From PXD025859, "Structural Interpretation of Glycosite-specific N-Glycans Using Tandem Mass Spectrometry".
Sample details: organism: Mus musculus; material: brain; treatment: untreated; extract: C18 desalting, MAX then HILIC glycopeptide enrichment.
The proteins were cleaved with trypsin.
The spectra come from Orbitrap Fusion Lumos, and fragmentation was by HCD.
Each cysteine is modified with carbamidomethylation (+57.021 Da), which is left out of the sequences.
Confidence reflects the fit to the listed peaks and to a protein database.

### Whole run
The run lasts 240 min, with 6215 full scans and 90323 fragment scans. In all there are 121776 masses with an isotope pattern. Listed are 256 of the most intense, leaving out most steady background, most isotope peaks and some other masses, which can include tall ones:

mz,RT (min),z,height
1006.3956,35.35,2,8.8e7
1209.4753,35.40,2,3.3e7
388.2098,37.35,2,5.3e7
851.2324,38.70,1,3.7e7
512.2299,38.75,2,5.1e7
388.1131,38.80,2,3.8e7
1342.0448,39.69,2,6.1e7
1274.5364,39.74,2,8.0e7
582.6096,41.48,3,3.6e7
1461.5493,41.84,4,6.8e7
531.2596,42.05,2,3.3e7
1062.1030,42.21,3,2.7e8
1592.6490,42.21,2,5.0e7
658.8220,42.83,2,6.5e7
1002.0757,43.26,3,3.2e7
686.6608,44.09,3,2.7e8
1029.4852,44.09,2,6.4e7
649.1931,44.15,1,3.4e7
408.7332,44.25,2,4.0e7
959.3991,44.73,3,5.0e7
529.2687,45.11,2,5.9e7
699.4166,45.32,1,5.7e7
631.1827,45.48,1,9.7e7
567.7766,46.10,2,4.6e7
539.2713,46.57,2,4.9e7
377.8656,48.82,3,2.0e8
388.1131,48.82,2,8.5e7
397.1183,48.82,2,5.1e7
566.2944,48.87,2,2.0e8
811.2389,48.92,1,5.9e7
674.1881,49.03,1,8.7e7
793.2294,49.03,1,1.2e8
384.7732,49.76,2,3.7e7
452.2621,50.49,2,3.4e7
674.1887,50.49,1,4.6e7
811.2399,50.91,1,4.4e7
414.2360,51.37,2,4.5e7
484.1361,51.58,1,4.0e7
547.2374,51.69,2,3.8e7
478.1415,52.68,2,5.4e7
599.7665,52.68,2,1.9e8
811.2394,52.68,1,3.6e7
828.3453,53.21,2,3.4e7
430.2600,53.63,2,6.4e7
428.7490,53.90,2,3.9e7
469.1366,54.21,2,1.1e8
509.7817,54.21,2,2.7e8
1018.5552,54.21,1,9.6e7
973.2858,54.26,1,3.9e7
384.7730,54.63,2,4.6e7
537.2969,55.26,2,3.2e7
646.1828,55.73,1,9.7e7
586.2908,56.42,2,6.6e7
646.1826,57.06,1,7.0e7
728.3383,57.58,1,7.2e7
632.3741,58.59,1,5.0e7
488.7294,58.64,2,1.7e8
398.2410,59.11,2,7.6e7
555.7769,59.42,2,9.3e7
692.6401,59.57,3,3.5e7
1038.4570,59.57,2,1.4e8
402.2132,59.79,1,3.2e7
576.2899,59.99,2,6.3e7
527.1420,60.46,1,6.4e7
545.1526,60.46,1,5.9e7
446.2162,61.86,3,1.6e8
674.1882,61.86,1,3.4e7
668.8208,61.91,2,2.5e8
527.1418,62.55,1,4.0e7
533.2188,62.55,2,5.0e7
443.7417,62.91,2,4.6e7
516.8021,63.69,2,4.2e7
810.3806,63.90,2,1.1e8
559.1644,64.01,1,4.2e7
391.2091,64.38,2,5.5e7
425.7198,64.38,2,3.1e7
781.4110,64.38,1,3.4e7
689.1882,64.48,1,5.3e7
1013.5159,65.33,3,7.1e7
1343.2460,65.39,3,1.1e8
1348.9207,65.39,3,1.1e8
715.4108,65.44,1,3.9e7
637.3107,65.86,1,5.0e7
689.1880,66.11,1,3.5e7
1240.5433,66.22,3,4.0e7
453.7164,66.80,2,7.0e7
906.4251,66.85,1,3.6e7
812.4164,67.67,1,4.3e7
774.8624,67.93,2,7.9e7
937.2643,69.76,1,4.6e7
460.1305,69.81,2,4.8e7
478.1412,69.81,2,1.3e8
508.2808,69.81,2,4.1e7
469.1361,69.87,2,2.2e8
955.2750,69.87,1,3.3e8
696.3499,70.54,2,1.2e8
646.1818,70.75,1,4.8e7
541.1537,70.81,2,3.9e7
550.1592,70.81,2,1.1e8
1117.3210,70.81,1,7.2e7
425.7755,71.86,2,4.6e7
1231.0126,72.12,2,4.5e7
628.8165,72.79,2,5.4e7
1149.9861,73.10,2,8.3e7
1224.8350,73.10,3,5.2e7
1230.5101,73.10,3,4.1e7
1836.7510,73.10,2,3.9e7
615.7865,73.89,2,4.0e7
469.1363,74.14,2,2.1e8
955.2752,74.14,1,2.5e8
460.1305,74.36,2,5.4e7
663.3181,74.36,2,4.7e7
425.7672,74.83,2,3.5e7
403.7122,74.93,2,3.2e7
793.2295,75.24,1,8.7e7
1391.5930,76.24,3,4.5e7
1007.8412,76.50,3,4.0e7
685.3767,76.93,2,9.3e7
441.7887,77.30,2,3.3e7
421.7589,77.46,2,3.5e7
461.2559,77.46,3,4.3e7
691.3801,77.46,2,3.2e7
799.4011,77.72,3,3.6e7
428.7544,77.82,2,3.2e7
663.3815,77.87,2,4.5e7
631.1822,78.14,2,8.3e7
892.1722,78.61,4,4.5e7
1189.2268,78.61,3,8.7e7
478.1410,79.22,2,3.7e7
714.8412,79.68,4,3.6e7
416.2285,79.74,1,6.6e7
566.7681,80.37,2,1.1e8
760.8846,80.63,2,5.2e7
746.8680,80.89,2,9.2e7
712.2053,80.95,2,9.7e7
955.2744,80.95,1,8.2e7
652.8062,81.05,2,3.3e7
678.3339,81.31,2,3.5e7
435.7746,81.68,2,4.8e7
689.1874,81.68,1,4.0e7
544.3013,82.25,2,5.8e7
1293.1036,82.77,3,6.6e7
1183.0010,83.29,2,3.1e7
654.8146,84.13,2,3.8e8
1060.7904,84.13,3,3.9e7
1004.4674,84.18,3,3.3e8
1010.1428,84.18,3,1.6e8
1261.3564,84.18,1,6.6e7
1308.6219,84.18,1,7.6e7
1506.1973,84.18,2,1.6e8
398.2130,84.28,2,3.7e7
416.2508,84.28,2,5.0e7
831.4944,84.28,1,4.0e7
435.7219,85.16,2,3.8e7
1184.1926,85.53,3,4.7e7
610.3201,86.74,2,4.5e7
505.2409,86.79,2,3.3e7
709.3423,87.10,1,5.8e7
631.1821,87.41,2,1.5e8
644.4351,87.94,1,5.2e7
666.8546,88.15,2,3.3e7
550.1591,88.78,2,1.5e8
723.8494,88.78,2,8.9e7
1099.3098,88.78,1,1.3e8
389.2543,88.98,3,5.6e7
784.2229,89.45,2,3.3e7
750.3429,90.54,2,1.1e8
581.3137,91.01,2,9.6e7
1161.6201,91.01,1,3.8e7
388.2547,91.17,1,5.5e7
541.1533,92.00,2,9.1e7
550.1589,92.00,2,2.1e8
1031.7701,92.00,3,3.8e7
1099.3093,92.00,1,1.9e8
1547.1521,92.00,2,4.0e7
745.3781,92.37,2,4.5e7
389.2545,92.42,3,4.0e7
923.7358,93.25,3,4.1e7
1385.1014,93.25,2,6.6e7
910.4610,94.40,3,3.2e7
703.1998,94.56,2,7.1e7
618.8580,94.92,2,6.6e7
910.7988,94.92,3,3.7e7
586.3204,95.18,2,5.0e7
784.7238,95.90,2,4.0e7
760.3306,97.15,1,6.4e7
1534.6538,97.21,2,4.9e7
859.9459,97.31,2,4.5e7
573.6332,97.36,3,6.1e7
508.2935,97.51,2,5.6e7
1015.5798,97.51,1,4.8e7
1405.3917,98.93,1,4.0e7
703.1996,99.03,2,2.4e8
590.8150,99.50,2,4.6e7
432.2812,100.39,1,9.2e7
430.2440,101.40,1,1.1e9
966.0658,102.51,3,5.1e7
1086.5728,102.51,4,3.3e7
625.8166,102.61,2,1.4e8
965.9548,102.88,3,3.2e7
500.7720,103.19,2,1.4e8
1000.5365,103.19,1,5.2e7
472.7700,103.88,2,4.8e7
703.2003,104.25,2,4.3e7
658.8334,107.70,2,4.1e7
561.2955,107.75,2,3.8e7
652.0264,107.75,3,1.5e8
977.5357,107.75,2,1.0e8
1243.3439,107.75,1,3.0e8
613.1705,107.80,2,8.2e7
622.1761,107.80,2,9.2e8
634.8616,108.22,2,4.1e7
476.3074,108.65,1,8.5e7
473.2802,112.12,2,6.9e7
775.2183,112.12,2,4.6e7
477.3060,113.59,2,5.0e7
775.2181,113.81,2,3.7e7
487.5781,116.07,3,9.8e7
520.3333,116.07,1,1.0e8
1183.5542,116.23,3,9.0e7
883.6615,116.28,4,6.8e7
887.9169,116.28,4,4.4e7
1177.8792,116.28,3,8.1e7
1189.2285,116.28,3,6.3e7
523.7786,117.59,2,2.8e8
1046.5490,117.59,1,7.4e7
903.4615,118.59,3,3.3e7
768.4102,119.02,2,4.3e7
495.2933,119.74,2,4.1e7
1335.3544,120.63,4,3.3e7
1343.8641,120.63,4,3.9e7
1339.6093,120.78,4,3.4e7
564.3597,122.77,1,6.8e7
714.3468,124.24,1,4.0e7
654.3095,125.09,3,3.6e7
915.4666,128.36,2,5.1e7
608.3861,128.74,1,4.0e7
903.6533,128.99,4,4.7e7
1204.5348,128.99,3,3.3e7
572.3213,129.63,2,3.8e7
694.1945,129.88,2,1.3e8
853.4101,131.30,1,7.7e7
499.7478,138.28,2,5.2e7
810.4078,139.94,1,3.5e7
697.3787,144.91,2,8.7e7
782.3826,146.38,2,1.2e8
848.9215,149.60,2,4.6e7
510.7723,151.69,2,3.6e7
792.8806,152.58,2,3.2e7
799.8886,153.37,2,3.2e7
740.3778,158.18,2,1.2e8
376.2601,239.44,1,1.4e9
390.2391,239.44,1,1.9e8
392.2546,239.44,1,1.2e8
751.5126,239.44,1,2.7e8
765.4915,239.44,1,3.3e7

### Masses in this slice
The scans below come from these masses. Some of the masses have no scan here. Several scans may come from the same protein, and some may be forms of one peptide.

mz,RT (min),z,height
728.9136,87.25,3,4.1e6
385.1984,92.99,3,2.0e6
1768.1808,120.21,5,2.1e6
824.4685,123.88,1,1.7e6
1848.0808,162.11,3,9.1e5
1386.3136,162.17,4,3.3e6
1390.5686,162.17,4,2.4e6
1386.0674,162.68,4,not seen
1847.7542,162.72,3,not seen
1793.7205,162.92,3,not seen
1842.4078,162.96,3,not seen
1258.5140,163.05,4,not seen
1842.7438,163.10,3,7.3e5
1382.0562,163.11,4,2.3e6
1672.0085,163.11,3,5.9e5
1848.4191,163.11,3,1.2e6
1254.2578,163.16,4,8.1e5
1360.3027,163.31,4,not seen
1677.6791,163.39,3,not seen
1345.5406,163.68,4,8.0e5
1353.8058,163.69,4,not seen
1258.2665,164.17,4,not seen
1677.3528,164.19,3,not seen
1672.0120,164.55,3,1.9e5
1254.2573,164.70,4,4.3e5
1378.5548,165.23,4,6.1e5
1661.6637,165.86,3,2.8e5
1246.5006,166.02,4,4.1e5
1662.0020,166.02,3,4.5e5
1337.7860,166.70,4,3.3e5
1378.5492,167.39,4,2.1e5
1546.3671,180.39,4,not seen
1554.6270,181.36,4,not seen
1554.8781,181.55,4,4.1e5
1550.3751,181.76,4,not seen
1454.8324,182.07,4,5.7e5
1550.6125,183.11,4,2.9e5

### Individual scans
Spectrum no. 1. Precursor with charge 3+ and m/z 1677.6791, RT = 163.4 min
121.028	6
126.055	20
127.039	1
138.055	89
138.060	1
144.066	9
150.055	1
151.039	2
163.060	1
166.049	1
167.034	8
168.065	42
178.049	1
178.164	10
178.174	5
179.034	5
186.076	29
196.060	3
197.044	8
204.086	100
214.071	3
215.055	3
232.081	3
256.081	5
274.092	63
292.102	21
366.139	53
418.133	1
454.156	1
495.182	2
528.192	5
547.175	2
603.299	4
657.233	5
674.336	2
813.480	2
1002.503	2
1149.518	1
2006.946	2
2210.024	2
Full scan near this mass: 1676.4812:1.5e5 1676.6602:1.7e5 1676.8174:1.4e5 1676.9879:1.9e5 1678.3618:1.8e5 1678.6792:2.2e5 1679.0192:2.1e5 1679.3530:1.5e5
Assigned peaks: none made
ID: none found

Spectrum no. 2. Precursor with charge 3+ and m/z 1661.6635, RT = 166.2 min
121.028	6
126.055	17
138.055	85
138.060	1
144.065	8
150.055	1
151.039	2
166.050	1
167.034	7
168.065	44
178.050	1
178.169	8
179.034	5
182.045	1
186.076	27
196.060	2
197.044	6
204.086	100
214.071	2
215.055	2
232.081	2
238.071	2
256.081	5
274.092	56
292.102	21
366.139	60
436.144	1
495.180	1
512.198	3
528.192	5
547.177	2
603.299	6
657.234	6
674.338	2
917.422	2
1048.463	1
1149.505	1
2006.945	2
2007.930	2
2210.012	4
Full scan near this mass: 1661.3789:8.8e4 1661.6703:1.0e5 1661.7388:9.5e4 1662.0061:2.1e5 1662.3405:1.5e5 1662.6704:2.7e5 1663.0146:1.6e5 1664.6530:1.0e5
Assigned peaks: 603.299: y5 | 674.338: y6 | 917.422: y8 | 1048.463: y9 | 1149.505: y10 | 138.055: HexNAc fragment | 144.065: HexNAc fragment | 168.065: HexNAc-2H2O | 186.076: HexNAc-H2O | 204.086: HexNAc | 274.092: NeuAc-H2O | 292.102: NeuAc | 366.139: HexHexNAc | 528.192: Hex2HexNAc | 657.234: HexHexNAcNeuAc | 2006.945: Y0 | 2210.012: Y1
ID: AVISMLNETMNEAPEETK, glycosylated (about 2976 Da of glycan, composition uncertain)
How sure: 0.90

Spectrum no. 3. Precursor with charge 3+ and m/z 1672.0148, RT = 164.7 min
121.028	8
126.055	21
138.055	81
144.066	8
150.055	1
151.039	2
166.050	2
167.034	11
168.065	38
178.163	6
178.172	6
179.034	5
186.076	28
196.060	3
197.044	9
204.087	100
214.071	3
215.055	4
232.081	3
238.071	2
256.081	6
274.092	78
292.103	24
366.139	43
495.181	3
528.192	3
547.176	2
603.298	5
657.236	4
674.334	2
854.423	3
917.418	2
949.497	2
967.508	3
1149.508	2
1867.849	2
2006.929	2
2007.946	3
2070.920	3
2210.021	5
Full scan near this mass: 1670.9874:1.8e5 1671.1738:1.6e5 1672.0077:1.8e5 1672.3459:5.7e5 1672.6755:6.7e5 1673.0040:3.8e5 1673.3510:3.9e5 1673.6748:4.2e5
Assigned peaks: 603.298: y5 | 674.334: y6 | 917.418: y8 | 1149.508: y10 | 138.055: HexNAc fragment | 144.066: HexNAc fragment | 168.065: HexNAc-2H2O | 186.076: HexNAc-H2O | 204.087: HexNAc | 274.092: NeuAc-H2O | 292.103: NeuAc | 366.139: HexHexNAc | 528.192: Hex2HexNAc | 657.236: HexHexNAcNeuAc | 2006.929: Y0 | 2210.021: Y1 | 2007.946: Y0 M+1
ID: AVISMLNETMNEAPEETK, glycosylated (about 3007 Da of glycan, composition uncertain)
How sure: 0.90

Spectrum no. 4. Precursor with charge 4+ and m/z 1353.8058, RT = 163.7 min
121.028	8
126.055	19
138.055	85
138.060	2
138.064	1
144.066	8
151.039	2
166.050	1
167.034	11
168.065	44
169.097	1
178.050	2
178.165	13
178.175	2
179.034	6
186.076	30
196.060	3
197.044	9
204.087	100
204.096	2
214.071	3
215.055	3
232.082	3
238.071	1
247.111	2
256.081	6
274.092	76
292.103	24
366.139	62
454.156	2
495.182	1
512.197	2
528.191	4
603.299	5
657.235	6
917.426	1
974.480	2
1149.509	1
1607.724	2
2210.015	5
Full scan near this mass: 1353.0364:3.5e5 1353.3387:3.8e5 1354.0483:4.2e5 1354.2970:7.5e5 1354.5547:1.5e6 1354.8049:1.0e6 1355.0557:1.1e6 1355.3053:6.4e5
Assigned peaks: none made
ID: unassigned

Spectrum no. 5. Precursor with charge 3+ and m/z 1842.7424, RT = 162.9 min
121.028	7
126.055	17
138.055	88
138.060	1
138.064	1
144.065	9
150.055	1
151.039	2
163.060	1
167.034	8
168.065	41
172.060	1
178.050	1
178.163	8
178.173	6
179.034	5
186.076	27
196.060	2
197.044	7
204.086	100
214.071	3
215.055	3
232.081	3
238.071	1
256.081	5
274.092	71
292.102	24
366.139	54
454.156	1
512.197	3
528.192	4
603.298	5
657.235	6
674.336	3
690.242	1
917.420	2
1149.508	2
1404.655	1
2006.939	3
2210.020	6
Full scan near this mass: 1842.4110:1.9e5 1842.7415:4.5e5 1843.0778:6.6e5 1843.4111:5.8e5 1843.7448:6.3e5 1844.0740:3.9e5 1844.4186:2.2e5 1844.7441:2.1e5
Assigned peaks: 603.298: y5 | 674.336: y6 | 917.420: y8 | 1149.508: y10 | 1404.655: b13 | 138.055: HexNAc fragment | 144.065: HexNAc fragment | 168.065: HexNAc-2H2O | 186.076: HexNAc-H2O | 204.086: HexNAc | 274.092: NeuAc-H2O | 292.102: NeuAc | 366.139: HexHexNAc | 512.197: HexHexNAcFuc | 528.192: Hex2HexNAc | 657.235: HexHexNAcNeuAc | 2006.939: Y0 | 2210.020: Y1
ID: AVISMLNETMNEAPEETK with an N-glycan of about 3518 Da, composition not settled, taking the precursor as the M+1 isotope peak
How sure: 0.90

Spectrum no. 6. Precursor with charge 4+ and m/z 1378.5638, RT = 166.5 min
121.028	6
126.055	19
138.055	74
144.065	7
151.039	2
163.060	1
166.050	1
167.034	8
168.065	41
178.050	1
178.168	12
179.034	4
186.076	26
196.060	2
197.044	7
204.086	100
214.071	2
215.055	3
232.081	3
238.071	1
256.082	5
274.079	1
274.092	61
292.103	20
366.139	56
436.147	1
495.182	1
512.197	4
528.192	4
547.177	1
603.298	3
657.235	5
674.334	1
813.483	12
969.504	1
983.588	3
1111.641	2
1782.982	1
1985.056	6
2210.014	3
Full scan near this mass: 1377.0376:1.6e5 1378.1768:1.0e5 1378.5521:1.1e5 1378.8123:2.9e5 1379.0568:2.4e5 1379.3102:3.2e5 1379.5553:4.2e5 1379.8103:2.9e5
Assigned peaks: none made
ID: unidentified

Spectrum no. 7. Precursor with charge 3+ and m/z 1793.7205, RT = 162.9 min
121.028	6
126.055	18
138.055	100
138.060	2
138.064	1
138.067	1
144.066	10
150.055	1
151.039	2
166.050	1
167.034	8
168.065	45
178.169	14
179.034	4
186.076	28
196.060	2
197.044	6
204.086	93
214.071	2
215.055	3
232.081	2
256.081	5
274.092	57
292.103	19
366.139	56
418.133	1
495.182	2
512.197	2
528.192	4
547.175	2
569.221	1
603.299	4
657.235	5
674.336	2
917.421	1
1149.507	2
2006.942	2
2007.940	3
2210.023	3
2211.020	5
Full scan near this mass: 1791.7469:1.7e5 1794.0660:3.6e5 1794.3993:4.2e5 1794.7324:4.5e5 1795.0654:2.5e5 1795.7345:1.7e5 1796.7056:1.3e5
Assigned peaks: 603.299: y5 | 674.336: y6 | 917.421: y8 | 1149.507: y10 | 138.055: HexNAc fragment | 144.066: HexNAc fragment | 168.065: HexNAc-2H2O | 186.076: HexNAc-H2O | 204.086: HexNAc | 274.092: NeuAc-H2O | 292.103: NeuAc | 366.139: HexHexNAc | 512.197: HexHexNAcFuc | 528.192: Hex2HexNAc | 657.235: HexHexNAcNeuAc | 2006.942: Y0 | 2210.023: Y1 | 2007.940: Y0 M+1 | 2211.020: Y1 M+1
ID: AVISMLN(HexNAc6Hex7Fuc1NeuAc3)ETMNEAPEETK
How sure: 0.90

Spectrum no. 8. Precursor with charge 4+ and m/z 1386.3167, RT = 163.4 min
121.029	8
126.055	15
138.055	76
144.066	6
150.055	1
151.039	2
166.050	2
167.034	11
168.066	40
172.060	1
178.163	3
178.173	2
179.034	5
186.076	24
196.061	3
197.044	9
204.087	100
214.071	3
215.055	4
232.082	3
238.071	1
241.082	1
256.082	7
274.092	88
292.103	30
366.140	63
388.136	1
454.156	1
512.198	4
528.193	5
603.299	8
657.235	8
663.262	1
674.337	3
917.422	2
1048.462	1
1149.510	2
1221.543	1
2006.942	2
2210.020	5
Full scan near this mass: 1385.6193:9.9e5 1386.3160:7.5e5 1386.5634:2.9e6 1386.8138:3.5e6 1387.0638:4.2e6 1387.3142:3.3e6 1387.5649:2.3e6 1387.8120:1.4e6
Assigned peaks: 603.299: y5 | 674.337: y6 | 917.422: y8 | 1048.462: y9 | 1149.510: y10 | 138.055: HexNAc fragment | 144.066: HexNAc fragment | 168.066: HexNAc-2H2O | 186.076: HexNAc-H2O | 204.087: HexNAc | 274.092: NeuAc-H2O | 292.103: NeuAc | 366.140: HexHexNAc | 512.198: HexHexNAcFuc | 528.193: Hex2HexNAc | 657.235: HexHexNAcNeuAc | 2006.942: Y0 | 2210.020: Y1
ID: AVISMLNETMNEAPEETK with an N-glycan of about 3535 Da, composition not settled
How sure: 0.90

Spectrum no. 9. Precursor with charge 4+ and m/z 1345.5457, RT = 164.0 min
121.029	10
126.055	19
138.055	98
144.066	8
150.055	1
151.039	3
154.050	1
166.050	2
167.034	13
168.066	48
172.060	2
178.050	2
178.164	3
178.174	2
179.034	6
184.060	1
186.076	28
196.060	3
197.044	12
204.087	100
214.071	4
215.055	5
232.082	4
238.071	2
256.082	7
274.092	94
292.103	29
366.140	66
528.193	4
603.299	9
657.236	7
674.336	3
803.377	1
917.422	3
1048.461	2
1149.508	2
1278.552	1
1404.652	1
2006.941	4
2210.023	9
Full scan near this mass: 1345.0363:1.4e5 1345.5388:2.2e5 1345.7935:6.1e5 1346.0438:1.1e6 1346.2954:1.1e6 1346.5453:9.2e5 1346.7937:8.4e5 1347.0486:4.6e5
Assigned peaks: 603.299: y5 | 674.336: y6 | 803.377: y7 | 917.422: y8 | 1048.461: y9 | 1149.508: y10 | 1278.552: y11 | 1404.652: b13 | 138.055: HexNAc fragment | 144.066: HexNAc fragment | 168.066: HexNAc-2H2O | 186.076: HexNAc-H2O | 204.087: HexNAc | 274.092: NeuAc-H2O | 292.103: NeuAc | 366.140: HexHexNAc | 528.193: Hex2HexNAc | 657.236: HexHexNAcNeuAc | 2006.941: Y0 | 2210.023: Y1
ID: AVISMLNETMNEAPEETK carrying about 3372 Da of N-glycan of unsettled composition
How sure: 0.90

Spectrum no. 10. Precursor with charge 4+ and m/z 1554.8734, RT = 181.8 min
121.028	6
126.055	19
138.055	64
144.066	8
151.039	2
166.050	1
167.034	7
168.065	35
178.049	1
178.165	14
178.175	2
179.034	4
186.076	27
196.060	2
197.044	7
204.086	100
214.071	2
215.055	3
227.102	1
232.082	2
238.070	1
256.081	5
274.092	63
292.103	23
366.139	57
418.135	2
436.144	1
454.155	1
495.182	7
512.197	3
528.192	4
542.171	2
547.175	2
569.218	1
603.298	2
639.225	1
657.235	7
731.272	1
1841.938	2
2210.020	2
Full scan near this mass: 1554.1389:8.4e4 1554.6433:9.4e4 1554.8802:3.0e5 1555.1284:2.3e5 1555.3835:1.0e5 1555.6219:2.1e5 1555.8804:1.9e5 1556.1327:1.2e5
Assigned peaks: none made
ID: no confident match

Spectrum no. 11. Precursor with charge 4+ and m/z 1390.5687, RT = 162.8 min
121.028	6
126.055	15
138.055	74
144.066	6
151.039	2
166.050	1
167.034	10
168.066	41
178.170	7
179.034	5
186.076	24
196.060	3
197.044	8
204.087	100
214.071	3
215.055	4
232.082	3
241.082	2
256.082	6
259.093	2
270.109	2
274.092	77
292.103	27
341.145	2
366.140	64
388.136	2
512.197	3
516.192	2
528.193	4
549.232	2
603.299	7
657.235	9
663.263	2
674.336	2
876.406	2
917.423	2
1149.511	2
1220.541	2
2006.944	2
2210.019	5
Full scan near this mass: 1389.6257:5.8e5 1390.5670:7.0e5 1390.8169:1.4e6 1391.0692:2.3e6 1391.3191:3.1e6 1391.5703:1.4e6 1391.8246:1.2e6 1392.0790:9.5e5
Assigned peaks: 603.299: y5 | 674.336: y6 | 917.423: y8 | 1149.511: y10 | 138.055: HexNAc fragment | 144.066: HexNAc fragment | 168.066: HexNAc-2H2O | 186.076: HexNAc-H2O | 204.087: HexNAc | 274.092: NeuAc-H2O | 292.103: NeuAc | 366.140: HexHexNAc | 512.197: HexHexNAcFuc | 528.193: Hex2HexNAc | 657.235: HexHexNAcNeuAc | 2006.944: Y0 | 2210.019: Y1 | 241.082: internal EE-H2O | 259.093: internal EE
ID: AVISMLNETMNEAPEETK plus an N-glycan near 3551 Da; its composition is open, taking the precursor as the M+1 isotope peak
How sure: 0.90

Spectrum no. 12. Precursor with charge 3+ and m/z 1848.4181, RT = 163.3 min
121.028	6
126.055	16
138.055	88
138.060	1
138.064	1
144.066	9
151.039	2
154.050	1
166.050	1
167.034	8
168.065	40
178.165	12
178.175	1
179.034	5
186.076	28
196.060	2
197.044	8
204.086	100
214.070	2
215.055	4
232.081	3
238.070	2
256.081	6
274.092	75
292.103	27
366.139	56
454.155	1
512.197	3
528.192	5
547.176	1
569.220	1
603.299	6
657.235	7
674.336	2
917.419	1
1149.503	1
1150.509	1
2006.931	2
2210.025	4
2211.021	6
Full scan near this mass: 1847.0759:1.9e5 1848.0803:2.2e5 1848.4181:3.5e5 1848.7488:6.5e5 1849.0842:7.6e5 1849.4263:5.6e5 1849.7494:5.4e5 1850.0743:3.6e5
Assigned peaks: 603.299: y5 | 674.336: y6 | 917.419: y8 | 1149.503: y10 | 138.055: HexNAc fragment | 144.066: HexNAc fragment | 168.065: HexNAc-2H2O | 186.076: HexNAc-H2O | 204.086: HexNAc | 274.092: NeuAc-H2O | 292.103: NeuAc | 366.139: HexHexNAc | 512.197: HexHexNAcFuc | 528.192: Hex2HexNAc | 657.235: HexHexNAcNeuAc | 2006.931: Y0 | 2210.025: Y1 | 1150.509: y10 M+1 | 2211.021: Y1 M+1
ID: AVISMLNETMNEAPEETK with an N-glycan of about 3535 Da, composition not settled, taking the precursor as the M+1 isotope peak
How sure: 0.90

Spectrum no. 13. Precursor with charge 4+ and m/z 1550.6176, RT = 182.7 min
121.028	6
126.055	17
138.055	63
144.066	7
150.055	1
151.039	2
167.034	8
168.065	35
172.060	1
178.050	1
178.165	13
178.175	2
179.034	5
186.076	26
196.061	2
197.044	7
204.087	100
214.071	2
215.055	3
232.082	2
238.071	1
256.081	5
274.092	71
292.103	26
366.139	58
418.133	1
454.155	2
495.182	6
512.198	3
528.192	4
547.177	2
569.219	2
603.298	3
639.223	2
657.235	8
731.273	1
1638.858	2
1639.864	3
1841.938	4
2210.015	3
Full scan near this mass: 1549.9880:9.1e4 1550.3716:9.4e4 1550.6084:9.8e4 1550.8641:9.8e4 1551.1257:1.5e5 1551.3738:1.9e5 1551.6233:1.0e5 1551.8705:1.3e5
Assigned peaks: none made
ID: unassigned

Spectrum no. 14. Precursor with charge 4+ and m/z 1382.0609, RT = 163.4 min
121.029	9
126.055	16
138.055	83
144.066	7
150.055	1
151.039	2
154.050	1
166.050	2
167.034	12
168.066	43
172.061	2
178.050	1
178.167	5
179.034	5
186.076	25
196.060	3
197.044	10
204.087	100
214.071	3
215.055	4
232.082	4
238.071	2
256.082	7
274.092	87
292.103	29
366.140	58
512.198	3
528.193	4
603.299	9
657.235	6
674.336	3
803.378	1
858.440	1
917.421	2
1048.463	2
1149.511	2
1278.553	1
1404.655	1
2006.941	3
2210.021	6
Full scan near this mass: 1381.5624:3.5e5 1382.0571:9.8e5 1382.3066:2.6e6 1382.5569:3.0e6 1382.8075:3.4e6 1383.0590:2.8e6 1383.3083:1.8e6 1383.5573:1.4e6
Assigned peaks: 603.299: y5 | 674.336: y6 | 803.378: y7 | 917.421: y8 | 1048.463: y9 | 1149.511: y10 | 1278.553: y11 | 858.440: b8 | 1404.655: b13 | 138.055: HexNAc fragment | 144.066: HexNAc fragment | 168.066: HexNAc-2H2O | 186.076: HexNAc-H2O | 204.087: HexNAc | 274.092: NeuAc-H2O | 292.103: NeuAc | 366.140: HexHexNAc | 512.198: HexHexNAcFuc | 528.193: Hex2HexNAc | 657.235: HexHexNAcNeuAc | 2006.941: Y0 | 2210.021: Y1
ID: AVISMLNETMNEAPEETK carrying about 3518 Da of N-glycan of unsettled composition
How sure: 0.90

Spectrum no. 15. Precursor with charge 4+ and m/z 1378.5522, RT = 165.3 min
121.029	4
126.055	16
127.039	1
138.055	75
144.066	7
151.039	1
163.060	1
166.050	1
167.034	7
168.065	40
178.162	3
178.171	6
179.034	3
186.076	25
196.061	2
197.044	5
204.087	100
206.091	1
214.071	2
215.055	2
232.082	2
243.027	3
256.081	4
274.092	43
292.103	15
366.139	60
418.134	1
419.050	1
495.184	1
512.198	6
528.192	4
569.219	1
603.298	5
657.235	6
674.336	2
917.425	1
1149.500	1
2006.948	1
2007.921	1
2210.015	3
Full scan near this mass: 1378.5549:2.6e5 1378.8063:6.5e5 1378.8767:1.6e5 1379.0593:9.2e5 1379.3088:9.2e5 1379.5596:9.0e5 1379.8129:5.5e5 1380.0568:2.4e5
Assigned peaks: 603.298: y5 | 674.336: y6 | 917.425: y8 | 1149.500: y10 | 138.055: HexNAc fragment | 144.066: HexNAc fragment | 168.065: HexNAc-2H2O | 186.076: HexNAc-H2O | 204.087: HexNAc | 274.092: NeuAc-H2O | 292.103: NeuAc | 366.139: HexHexNAc | 512.198: HexHexNAcFuc | 528.192: Hex2HexNAc | 657.235: HexHexNAcNeuAc | 2006.948: Y0 | 2210.015: Y1
ID: AVISMLNETMNEAPEETK, glycosylated (about 3502 Da of glycan, composition uncertain), taking the precursor as the M+2 isotope peak
How sure: 0.90

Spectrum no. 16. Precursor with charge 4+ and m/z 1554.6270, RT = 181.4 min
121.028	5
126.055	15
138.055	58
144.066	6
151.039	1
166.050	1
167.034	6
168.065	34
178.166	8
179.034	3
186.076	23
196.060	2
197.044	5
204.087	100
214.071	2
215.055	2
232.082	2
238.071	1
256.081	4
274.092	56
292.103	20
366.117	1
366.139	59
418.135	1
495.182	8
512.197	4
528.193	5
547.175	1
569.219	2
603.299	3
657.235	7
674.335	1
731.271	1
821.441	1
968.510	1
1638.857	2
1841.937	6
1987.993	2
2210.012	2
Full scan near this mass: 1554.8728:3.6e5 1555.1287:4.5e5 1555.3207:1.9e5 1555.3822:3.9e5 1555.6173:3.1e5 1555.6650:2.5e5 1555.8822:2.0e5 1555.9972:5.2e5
Assigned peaks: none made
ID: no reliable match

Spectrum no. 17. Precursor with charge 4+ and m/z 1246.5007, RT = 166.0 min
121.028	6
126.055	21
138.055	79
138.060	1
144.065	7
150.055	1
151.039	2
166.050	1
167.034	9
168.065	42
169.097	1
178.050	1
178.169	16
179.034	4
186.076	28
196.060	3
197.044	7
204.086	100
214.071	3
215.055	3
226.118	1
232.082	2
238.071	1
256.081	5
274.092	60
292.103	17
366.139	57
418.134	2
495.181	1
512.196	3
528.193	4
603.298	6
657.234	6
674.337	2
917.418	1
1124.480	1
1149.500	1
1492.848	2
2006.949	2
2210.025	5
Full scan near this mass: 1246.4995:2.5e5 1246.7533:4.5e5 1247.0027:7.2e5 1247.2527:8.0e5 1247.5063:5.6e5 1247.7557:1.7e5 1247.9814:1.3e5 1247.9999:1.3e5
Assigned peaks: 603.298: y5 | 674.337: y6 | 917.418: y8 | 1149.500: y10 | 138.055: HexNAc fragment | 144.065: HexNAc fragment | 168.065: HexNAc-2H2O | 186.076: HexNAc-H2O | 204.086: HexNAc | 274.092: NeuAc-H2O | 292.103: NeuAc | 366.139: HexHexNAc | 528.193: Hex2HexNAc | 657.234: HexHexNAcNeuAc | 2006.949: Y0 | 2210.025: Y1 | 169.097: internal AP
ID: AVISMLNETMNEAPEETK plus an N-glycan near 2976 Da; its composition is open
How sure: 0.90

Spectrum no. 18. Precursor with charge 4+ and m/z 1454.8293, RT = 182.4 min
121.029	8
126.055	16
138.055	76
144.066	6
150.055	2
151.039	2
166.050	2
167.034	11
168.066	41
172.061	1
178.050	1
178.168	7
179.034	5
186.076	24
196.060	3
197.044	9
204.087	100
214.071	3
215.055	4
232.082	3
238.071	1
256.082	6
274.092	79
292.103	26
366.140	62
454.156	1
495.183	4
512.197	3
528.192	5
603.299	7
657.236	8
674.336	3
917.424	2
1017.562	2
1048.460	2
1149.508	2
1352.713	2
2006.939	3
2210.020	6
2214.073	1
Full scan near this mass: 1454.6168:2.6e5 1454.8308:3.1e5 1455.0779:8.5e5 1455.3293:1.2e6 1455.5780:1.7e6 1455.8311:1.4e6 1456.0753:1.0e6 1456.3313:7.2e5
Assigned peaks: 603.299: y5 | 674.336: y6 | 917.424: y8 | 1048.460: y9 | 1149.508: y10 | 138.055: HexNAc fragment | 144.066: HexNAc fragment | 168.066: HexNAc-2H2O | 186.076: HexNAc-H2O | 204.087: HexNAc | 274.092: NeuAc-H2O | 292.103: NeuAc | 366.140: HexHexNAc | 512.197: HexHexNAcFuc | 528.192: Hex2HexNAc | 657.236: HexHexNAcNeuAc | 2006.939: Y0 | 2210.020: Y1
ID: AVISMLNETMNEAPEETK carrying about 3809 Da of N-glycan of unsettled composition
How sure: 0.90

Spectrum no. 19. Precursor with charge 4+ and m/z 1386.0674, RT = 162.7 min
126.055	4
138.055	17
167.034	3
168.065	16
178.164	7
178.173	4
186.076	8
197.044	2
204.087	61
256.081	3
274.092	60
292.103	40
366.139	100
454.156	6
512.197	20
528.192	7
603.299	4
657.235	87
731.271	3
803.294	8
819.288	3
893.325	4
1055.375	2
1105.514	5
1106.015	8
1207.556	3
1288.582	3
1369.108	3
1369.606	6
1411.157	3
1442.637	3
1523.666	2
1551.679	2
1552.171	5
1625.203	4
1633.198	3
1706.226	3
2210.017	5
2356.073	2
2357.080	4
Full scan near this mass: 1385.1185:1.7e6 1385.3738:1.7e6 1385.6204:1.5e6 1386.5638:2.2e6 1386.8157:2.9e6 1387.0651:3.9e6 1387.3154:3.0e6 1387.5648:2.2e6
Assigned peaks: none made
ID: unassigned

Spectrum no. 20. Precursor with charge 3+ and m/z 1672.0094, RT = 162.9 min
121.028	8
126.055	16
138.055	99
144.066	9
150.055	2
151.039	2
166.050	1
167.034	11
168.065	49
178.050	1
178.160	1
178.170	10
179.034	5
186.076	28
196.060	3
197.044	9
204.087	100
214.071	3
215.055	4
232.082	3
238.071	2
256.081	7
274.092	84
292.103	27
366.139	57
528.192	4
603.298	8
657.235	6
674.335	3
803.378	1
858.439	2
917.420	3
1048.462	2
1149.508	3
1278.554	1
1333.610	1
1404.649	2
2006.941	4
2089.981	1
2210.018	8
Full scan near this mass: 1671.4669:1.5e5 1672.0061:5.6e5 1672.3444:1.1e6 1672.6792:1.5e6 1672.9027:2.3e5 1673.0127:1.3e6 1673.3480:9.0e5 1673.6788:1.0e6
Assigned peaks: 603.298: y5 | 674.335: y6 | 803.378: y7 | 917.420: y8 | 1048.462: y9 | 1149.508: y10 | 1278.554: y11 | 858.439: b8 | 1333.610: b12 | 1404.649: b13 | 138.055: HexNAc fragment | 144.066: HexNAc fragment | 168.065: HexNAc-2H2O | 186.076: HexNAc-H2O | 204.087: HexNAc | 274.092: NeuAc-H2O | 292.103: NeuAc | 366.139: HexHexNAc | 528.192: Hex2HexNAc | 657.235: HexHexNAcNeuAc | 2006.941: Y0 | 2210.018: Y1
ID: AVISMLNETMNEAPEETK carrying about 3007 Da of N-glycan of unsettled composition
How sure: 0.90

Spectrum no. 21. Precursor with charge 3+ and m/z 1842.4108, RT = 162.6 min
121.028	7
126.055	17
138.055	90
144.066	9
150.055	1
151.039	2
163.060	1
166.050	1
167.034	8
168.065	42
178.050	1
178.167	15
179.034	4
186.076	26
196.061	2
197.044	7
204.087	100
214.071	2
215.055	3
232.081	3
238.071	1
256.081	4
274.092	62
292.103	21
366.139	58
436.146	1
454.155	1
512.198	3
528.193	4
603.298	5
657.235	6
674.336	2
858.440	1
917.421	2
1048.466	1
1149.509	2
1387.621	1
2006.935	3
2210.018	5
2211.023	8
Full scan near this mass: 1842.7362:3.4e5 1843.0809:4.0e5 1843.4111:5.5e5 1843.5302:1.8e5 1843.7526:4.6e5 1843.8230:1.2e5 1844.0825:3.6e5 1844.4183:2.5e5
Assigned peaks: 603.298: y5 | 674.336: y6 | 917.421: y8 | 1048.466: y9 | 1149.509: y10 | 858.440: b8 | 1387.621: b13-NH3 | 138.055: HexNAc fragment | 144.066: HexNAc fragment | 168.065: HexNAc-2H2O | 186.076: HexNAc-H2O | 204.087: HexNAc | 274.092: NeuAc-H2O | 292.103: NeuAc | 366.139: HexHexNAc | 512.198: HexHexNAcFuc | 528.193: Hex2HexNAc | 657.235: HexHexNAcNeuAc | 2006.935: Y0 | 2210.018: Y1 | 2211.023: Y1 M+1
ID: AVISMLNETMNEAPEETK plus an N-glycan near 3518 Da; its composition is open
How sure: 0.90

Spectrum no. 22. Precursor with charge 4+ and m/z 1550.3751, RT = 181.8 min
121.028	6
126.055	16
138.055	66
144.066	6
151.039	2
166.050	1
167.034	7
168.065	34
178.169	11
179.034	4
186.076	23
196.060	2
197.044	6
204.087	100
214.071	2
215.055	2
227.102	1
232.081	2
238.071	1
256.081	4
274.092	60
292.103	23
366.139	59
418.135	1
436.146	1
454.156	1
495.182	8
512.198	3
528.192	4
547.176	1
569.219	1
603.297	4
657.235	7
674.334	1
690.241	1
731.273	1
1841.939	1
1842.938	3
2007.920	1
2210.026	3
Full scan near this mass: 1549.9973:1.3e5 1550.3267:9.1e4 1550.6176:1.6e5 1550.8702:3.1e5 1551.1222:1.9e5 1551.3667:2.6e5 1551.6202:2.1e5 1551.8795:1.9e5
Assigned peaks: none made
ID: unknown

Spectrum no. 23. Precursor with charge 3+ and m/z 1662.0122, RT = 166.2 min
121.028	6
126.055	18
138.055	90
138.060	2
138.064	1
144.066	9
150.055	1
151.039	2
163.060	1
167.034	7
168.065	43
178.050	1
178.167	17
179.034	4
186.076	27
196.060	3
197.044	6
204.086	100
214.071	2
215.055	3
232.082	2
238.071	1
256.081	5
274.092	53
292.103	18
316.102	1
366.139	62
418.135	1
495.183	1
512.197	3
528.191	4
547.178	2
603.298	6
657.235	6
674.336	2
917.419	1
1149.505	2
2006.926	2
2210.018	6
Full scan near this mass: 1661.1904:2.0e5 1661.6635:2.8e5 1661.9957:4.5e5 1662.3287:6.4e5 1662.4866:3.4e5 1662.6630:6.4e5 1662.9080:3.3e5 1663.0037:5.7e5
Assigned peaks: 603.298: y5 | 674.336: y6 | 917.419: y8 | 1149.505: y10 | 138.055: HexNAc fragment | 144.066: HexNAc fragment | 168.065: HexNAc-2H2O | 186.076: HexNAc-H2O | 204.086: HexNAc | 274.092: NeuAc-H2O | 292.103: NeuAc | 366.139: HexHexNAc | 512.197: HexHexNAcFuc | 528.191: Hex2HexNAc | 657.235: HexHexNAcNeuAc | 2006.926: Y0 | 2210.018: Y1
ID: AVISMLNETMNEAPEETK with an N-glycan of about 2977 Da, composition not settled
How sure: 0.90

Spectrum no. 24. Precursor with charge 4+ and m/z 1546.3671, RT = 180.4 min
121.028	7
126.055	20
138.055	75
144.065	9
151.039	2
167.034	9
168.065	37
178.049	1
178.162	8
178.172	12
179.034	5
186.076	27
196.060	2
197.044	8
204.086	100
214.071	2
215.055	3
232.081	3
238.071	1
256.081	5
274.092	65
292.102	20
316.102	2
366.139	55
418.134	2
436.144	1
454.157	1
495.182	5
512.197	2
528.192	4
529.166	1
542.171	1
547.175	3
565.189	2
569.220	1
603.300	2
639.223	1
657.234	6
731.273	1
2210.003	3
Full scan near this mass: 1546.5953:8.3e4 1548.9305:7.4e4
Assigned peaks: none made
ID: not identified

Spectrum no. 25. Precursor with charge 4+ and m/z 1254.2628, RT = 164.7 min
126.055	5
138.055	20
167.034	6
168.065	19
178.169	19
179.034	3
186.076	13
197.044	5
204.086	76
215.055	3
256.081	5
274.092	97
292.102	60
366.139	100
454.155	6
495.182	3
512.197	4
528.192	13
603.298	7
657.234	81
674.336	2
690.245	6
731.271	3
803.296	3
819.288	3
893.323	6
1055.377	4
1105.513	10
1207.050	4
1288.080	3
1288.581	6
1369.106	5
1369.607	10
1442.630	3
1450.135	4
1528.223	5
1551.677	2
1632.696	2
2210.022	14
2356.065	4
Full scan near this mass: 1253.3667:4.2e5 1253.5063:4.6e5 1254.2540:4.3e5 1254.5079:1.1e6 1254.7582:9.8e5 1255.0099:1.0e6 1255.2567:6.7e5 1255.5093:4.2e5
Assigned peaks: none made
ID: no reliable match

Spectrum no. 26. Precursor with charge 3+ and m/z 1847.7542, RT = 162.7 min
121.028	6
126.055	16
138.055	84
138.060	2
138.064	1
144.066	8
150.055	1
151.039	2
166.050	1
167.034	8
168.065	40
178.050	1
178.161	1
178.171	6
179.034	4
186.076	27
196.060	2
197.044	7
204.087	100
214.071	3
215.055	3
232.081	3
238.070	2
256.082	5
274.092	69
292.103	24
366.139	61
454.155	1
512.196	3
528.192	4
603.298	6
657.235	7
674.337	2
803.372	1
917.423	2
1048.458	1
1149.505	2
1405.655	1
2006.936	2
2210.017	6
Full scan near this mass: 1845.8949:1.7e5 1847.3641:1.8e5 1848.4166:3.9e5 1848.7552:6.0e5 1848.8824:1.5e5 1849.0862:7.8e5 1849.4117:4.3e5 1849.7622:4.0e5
Assigned peaks: 603.298: y5 | 674.337: y6 | 803.372: y7 | 917.423: y8 | 1048.458: y9 | 1149.505: y10 | 138.055: HexNAc fragment | 144.066: HexNAc fragment | 168.065: HexNAc-2H2O | 186.076: HexNAc-H2O | 204.087: HexNAc | 274.092: NeuAc-H2O | 292.103: NeuAc | 366.139: HexHexNAc | 512.196: HexHexNAcFuc | 528.192: Hex2HexNAc | 657.235: HexHexNAcNeuAc | 2006.936: Y0 | 2210.017: Y1
ID: AVISMLNETMNEAPEETK carrying about 3534 Da of N-glycan of unsettled composition
How sure: 0.90

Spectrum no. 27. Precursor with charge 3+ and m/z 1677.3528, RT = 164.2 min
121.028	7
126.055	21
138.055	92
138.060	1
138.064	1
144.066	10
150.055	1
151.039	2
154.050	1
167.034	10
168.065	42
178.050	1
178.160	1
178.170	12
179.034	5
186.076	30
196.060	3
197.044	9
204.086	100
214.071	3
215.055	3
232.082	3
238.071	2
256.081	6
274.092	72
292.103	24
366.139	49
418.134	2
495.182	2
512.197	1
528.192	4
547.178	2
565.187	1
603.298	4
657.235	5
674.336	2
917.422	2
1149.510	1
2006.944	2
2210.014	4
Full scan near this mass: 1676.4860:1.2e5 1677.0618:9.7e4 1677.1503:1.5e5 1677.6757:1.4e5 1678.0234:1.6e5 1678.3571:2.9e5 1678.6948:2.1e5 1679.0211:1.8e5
Assigned peaks: 603.298: y5 | 674.336: y6 | 917.422: y8 | 1149.510: y10 | 138.055: HexNAc fragment | 144.066: HexNAc fragment | 168.065: HexNAc-2H2O | 186.076: HexNAc-H2O | 204.086: HexNAc | 274.092: NeuAc-H2O | 292.103: NeuAc | 366.139: HexHexNAc | 528.192: Hex2HexNAc | 657.235: HexHexNAcNeuAc | 2006.944: Y0 | 2210.014: Y1
ID: AVISMLNETMNEAPEETK, glycosylated (about 3023 Da of glycan, composition uncertain)
How sure: 0.90

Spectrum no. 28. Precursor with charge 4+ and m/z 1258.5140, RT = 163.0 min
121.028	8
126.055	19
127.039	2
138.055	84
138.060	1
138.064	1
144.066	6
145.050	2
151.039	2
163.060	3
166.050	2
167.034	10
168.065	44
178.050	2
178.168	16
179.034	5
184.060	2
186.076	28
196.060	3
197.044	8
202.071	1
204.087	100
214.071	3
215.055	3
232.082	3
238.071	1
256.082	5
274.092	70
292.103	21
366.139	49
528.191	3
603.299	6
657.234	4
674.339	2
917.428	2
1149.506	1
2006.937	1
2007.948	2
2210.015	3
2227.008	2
Assigned peaks: 603.299: y5 | 674.339: y6 | 917.428: y8 | 1149.506: y10 | 138.055: HexNAc fragment | 144.066: HexNAc fragment | 168.065: HexNAc-2H2O | 186.076: HexNAc-H2O | 204.087: HexNAc | 274.092: NeuAc-H2O | 292.103: NeuAc | 366.139: HexHexNAc | 528.191: Hex2HexNAc | 657.234: HexHexNAcNeuAc | 2006.937: Y0 | 2210.015: Y1 | 2007.948: Y0 M+1
ID: AVISMLNETMNEAPEETK carrying about 3024 Da of N-glycan of unsettled composition
How sure: 0.90

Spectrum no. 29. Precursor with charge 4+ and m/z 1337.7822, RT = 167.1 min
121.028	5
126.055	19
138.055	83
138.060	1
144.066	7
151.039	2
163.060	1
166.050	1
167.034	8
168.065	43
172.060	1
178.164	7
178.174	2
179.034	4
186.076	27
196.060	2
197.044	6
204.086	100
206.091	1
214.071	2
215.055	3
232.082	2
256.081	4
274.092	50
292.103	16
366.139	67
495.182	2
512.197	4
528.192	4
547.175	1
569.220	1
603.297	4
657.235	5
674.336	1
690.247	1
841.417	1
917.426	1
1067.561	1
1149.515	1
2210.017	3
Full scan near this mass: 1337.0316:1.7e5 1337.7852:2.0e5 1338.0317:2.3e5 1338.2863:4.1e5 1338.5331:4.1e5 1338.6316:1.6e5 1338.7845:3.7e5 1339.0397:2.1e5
Assigned peaks: none made
ID: unassigned

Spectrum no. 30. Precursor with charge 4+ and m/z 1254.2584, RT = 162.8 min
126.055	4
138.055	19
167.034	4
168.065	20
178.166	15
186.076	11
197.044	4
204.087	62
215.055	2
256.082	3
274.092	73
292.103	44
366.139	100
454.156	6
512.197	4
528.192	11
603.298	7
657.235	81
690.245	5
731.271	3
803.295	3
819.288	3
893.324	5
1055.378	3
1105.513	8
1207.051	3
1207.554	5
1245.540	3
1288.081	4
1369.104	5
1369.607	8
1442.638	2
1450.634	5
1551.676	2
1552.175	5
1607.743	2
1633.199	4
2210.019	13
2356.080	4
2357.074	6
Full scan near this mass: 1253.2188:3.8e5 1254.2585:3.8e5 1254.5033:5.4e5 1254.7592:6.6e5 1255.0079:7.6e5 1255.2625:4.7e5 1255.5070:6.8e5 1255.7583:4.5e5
Assigned peaks: none made
ID: no reliable match

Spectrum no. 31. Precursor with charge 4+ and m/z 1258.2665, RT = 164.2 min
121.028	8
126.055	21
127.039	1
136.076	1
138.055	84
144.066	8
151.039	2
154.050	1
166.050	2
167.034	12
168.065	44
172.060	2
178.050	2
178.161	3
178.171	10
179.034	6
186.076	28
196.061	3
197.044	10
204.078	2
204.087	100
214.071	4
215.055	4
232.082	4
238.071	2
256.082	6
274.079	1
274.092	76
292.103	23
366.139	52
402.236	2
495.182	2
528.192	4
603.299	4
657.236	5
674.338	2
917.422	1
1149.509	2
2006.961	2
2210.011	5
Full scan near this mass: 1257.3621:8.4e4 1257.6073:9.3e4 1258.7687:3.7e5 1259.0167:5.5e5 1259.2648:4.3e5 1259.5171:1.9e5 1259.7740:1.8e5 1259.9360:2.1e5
Assigned peaks: 603.299: y5 | 674.338: y6 | 917.422: y8 | 1149.509: y10 | 138.055: HexNAc fragment | 144.066: HexNAc fragment | 168.065: HexNAc-2H2O | 186.076: HexNAc-H2O | 204.087: HexNAc | 274.092: NeuAc-H2O | 292.103: NeuAc | 366.139: HexHexNAc | 528.192: Hex2HexNAc | 657.236: HexHexNAcNeuAc | 2006.961: Y0 | 2210.011: Y1
ID: AVISMLNETMNEAPEETK, glycosylated (about 3023 Da of glycan, composition uncertain)
How sure: 0.90

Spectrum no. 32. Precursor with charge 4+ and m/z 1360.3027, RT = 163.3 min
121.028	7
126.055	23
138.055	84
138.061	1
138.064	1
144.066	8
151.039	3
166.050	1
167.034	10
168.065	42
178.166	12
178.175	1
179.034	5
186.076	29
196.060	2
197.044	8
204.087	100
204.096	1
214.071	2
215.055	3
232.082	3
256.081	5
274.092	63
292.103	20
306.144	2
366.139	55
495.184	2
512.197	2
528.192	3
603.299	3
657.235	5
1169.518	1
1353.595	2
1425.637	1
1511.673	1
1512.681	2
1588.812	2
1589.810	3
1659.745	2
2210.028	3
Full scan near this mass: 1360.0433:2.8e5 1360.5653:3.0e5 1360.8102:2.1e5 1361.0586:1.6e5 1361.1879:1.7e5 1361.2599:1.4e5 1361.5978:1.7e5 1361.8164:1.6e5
Assigned peaks: none made
ID: not identified

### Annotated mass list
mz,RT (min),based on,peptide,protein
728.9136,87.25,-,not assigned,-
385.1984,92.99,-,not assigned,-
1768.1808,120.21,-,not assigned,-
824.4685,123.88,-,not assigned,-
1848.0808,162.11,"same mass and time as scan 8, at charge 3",AVISMLNETMNEAPEETK plus an N-glycan near 3535 Da; its composition is open,Slc1a2
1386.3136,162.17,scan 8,AVISMLNETMNEAPEETK plus an N-glycan near 3535 Da; its composition is open,Slc1a2
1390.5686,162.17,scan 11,"AVISMLNETMNEAPEETK, glycosylated (about 3551 Da of glycan, composition uncertain), taking the precursor as the M+1 isotope peak",Slc1a2
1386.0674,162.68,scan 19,not assigned,-
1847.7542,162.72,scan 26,"AVISMLNETMNEAPEETK with an N-glycan of about 3534 Da, composition not settled",Slc1a2
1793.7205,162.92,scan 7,AVISMLN(HexNAc6Hex7Fuc1NeuAc3)ETMNEAPEETK,Slc1a2
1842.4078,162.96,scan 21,AVISMLNETMNEAPEETK carrying about 3518 Da of N-glycan of unsettled composition,Slc1a2
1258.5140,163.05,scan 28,"AVISMLNETMNEAPEETK, glycosylated (about 3024 Da of glycan, composition uncertain)",Slc1a2
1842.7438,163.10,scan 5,"AVISMLNETMNEAPEETK with an N-glycan of about 3518 Da, composition not settled, taking the precursor as the M+1 isotope peak",Slc1a2
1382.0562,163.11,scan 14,"AVISMLNETMNEAPEETK, glycosylated (about 3518 Da of glycan, composition uncertain)",Slc1a2
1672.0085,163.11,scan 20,AVISMLNETMNEAPEETK carrying about 3007 Da of N-glycan of unsettled composition,Slc1a2
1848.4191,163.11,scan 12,"AVISMLNETMNEAPEETK plus an N-glycan near 3535 Da; its composition is open, taking the precursor as the M+1 isotope peak",Slc1a2
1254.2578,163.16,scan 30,not assigned,-
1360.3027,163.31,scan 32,not assigned,-
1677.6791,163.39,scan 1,not assigned,-
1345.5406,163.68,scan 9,AVISMLNETMNEAPEETK carrying about 3372 Da of N-glycan of unsettled composition,Slc1a2
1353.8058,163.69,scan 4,not assigned,-
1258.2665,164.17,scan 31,AVISMLNETMNEAPEETK carrying about 3023 Da of N-glycan of unsettled composition,Slc1a2
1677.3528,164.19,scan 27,"AVISMLNETMNEAPEETK with an N-glycan of about 3023 Da, composition not settled",Slc1a2
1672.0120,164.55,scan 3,"AVISMLNETMNEAPEETK with an N-glycan of about 3007 Da, composition not settled",Slc1a2
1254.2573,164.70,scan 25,not assigned,-
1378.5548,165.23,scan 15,"AVISMLNETMNEAPEETK, glycosylated (about 3502 Da of glycan, composition uncertain), taking the precursor as the M+2 isotope peak",Slc1a2
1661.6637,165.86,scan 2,"AVISMLNETMNEAPEETK with an N-glycan of about 2976 Da, composition not settled",Slc1a2
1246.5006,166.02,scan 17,AVISMLNETMNEAPEETK carrying about 2976 Da of N-glycan of unsettled composition,Slc1a2
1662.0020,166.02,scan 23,"AVISMLNETMNEAPEETK, glycosylated (about 2977 Da of glycan, composition uncertain)",Slc1a2
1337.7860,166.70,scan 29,not assigned,-
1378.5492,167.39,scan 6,not assigned,-
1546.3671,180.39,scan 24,not assigned,-
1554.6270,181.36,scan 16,not assigned,-
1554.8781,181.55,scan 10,not assigned,-
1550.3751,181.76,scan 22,not assigned,-
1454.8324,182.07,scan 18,AVISMLNETMNEAPEETK carrying about 3809 Da of N-glycan of unsettled composition,Slc1a2
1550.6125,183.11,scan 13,not assigned,-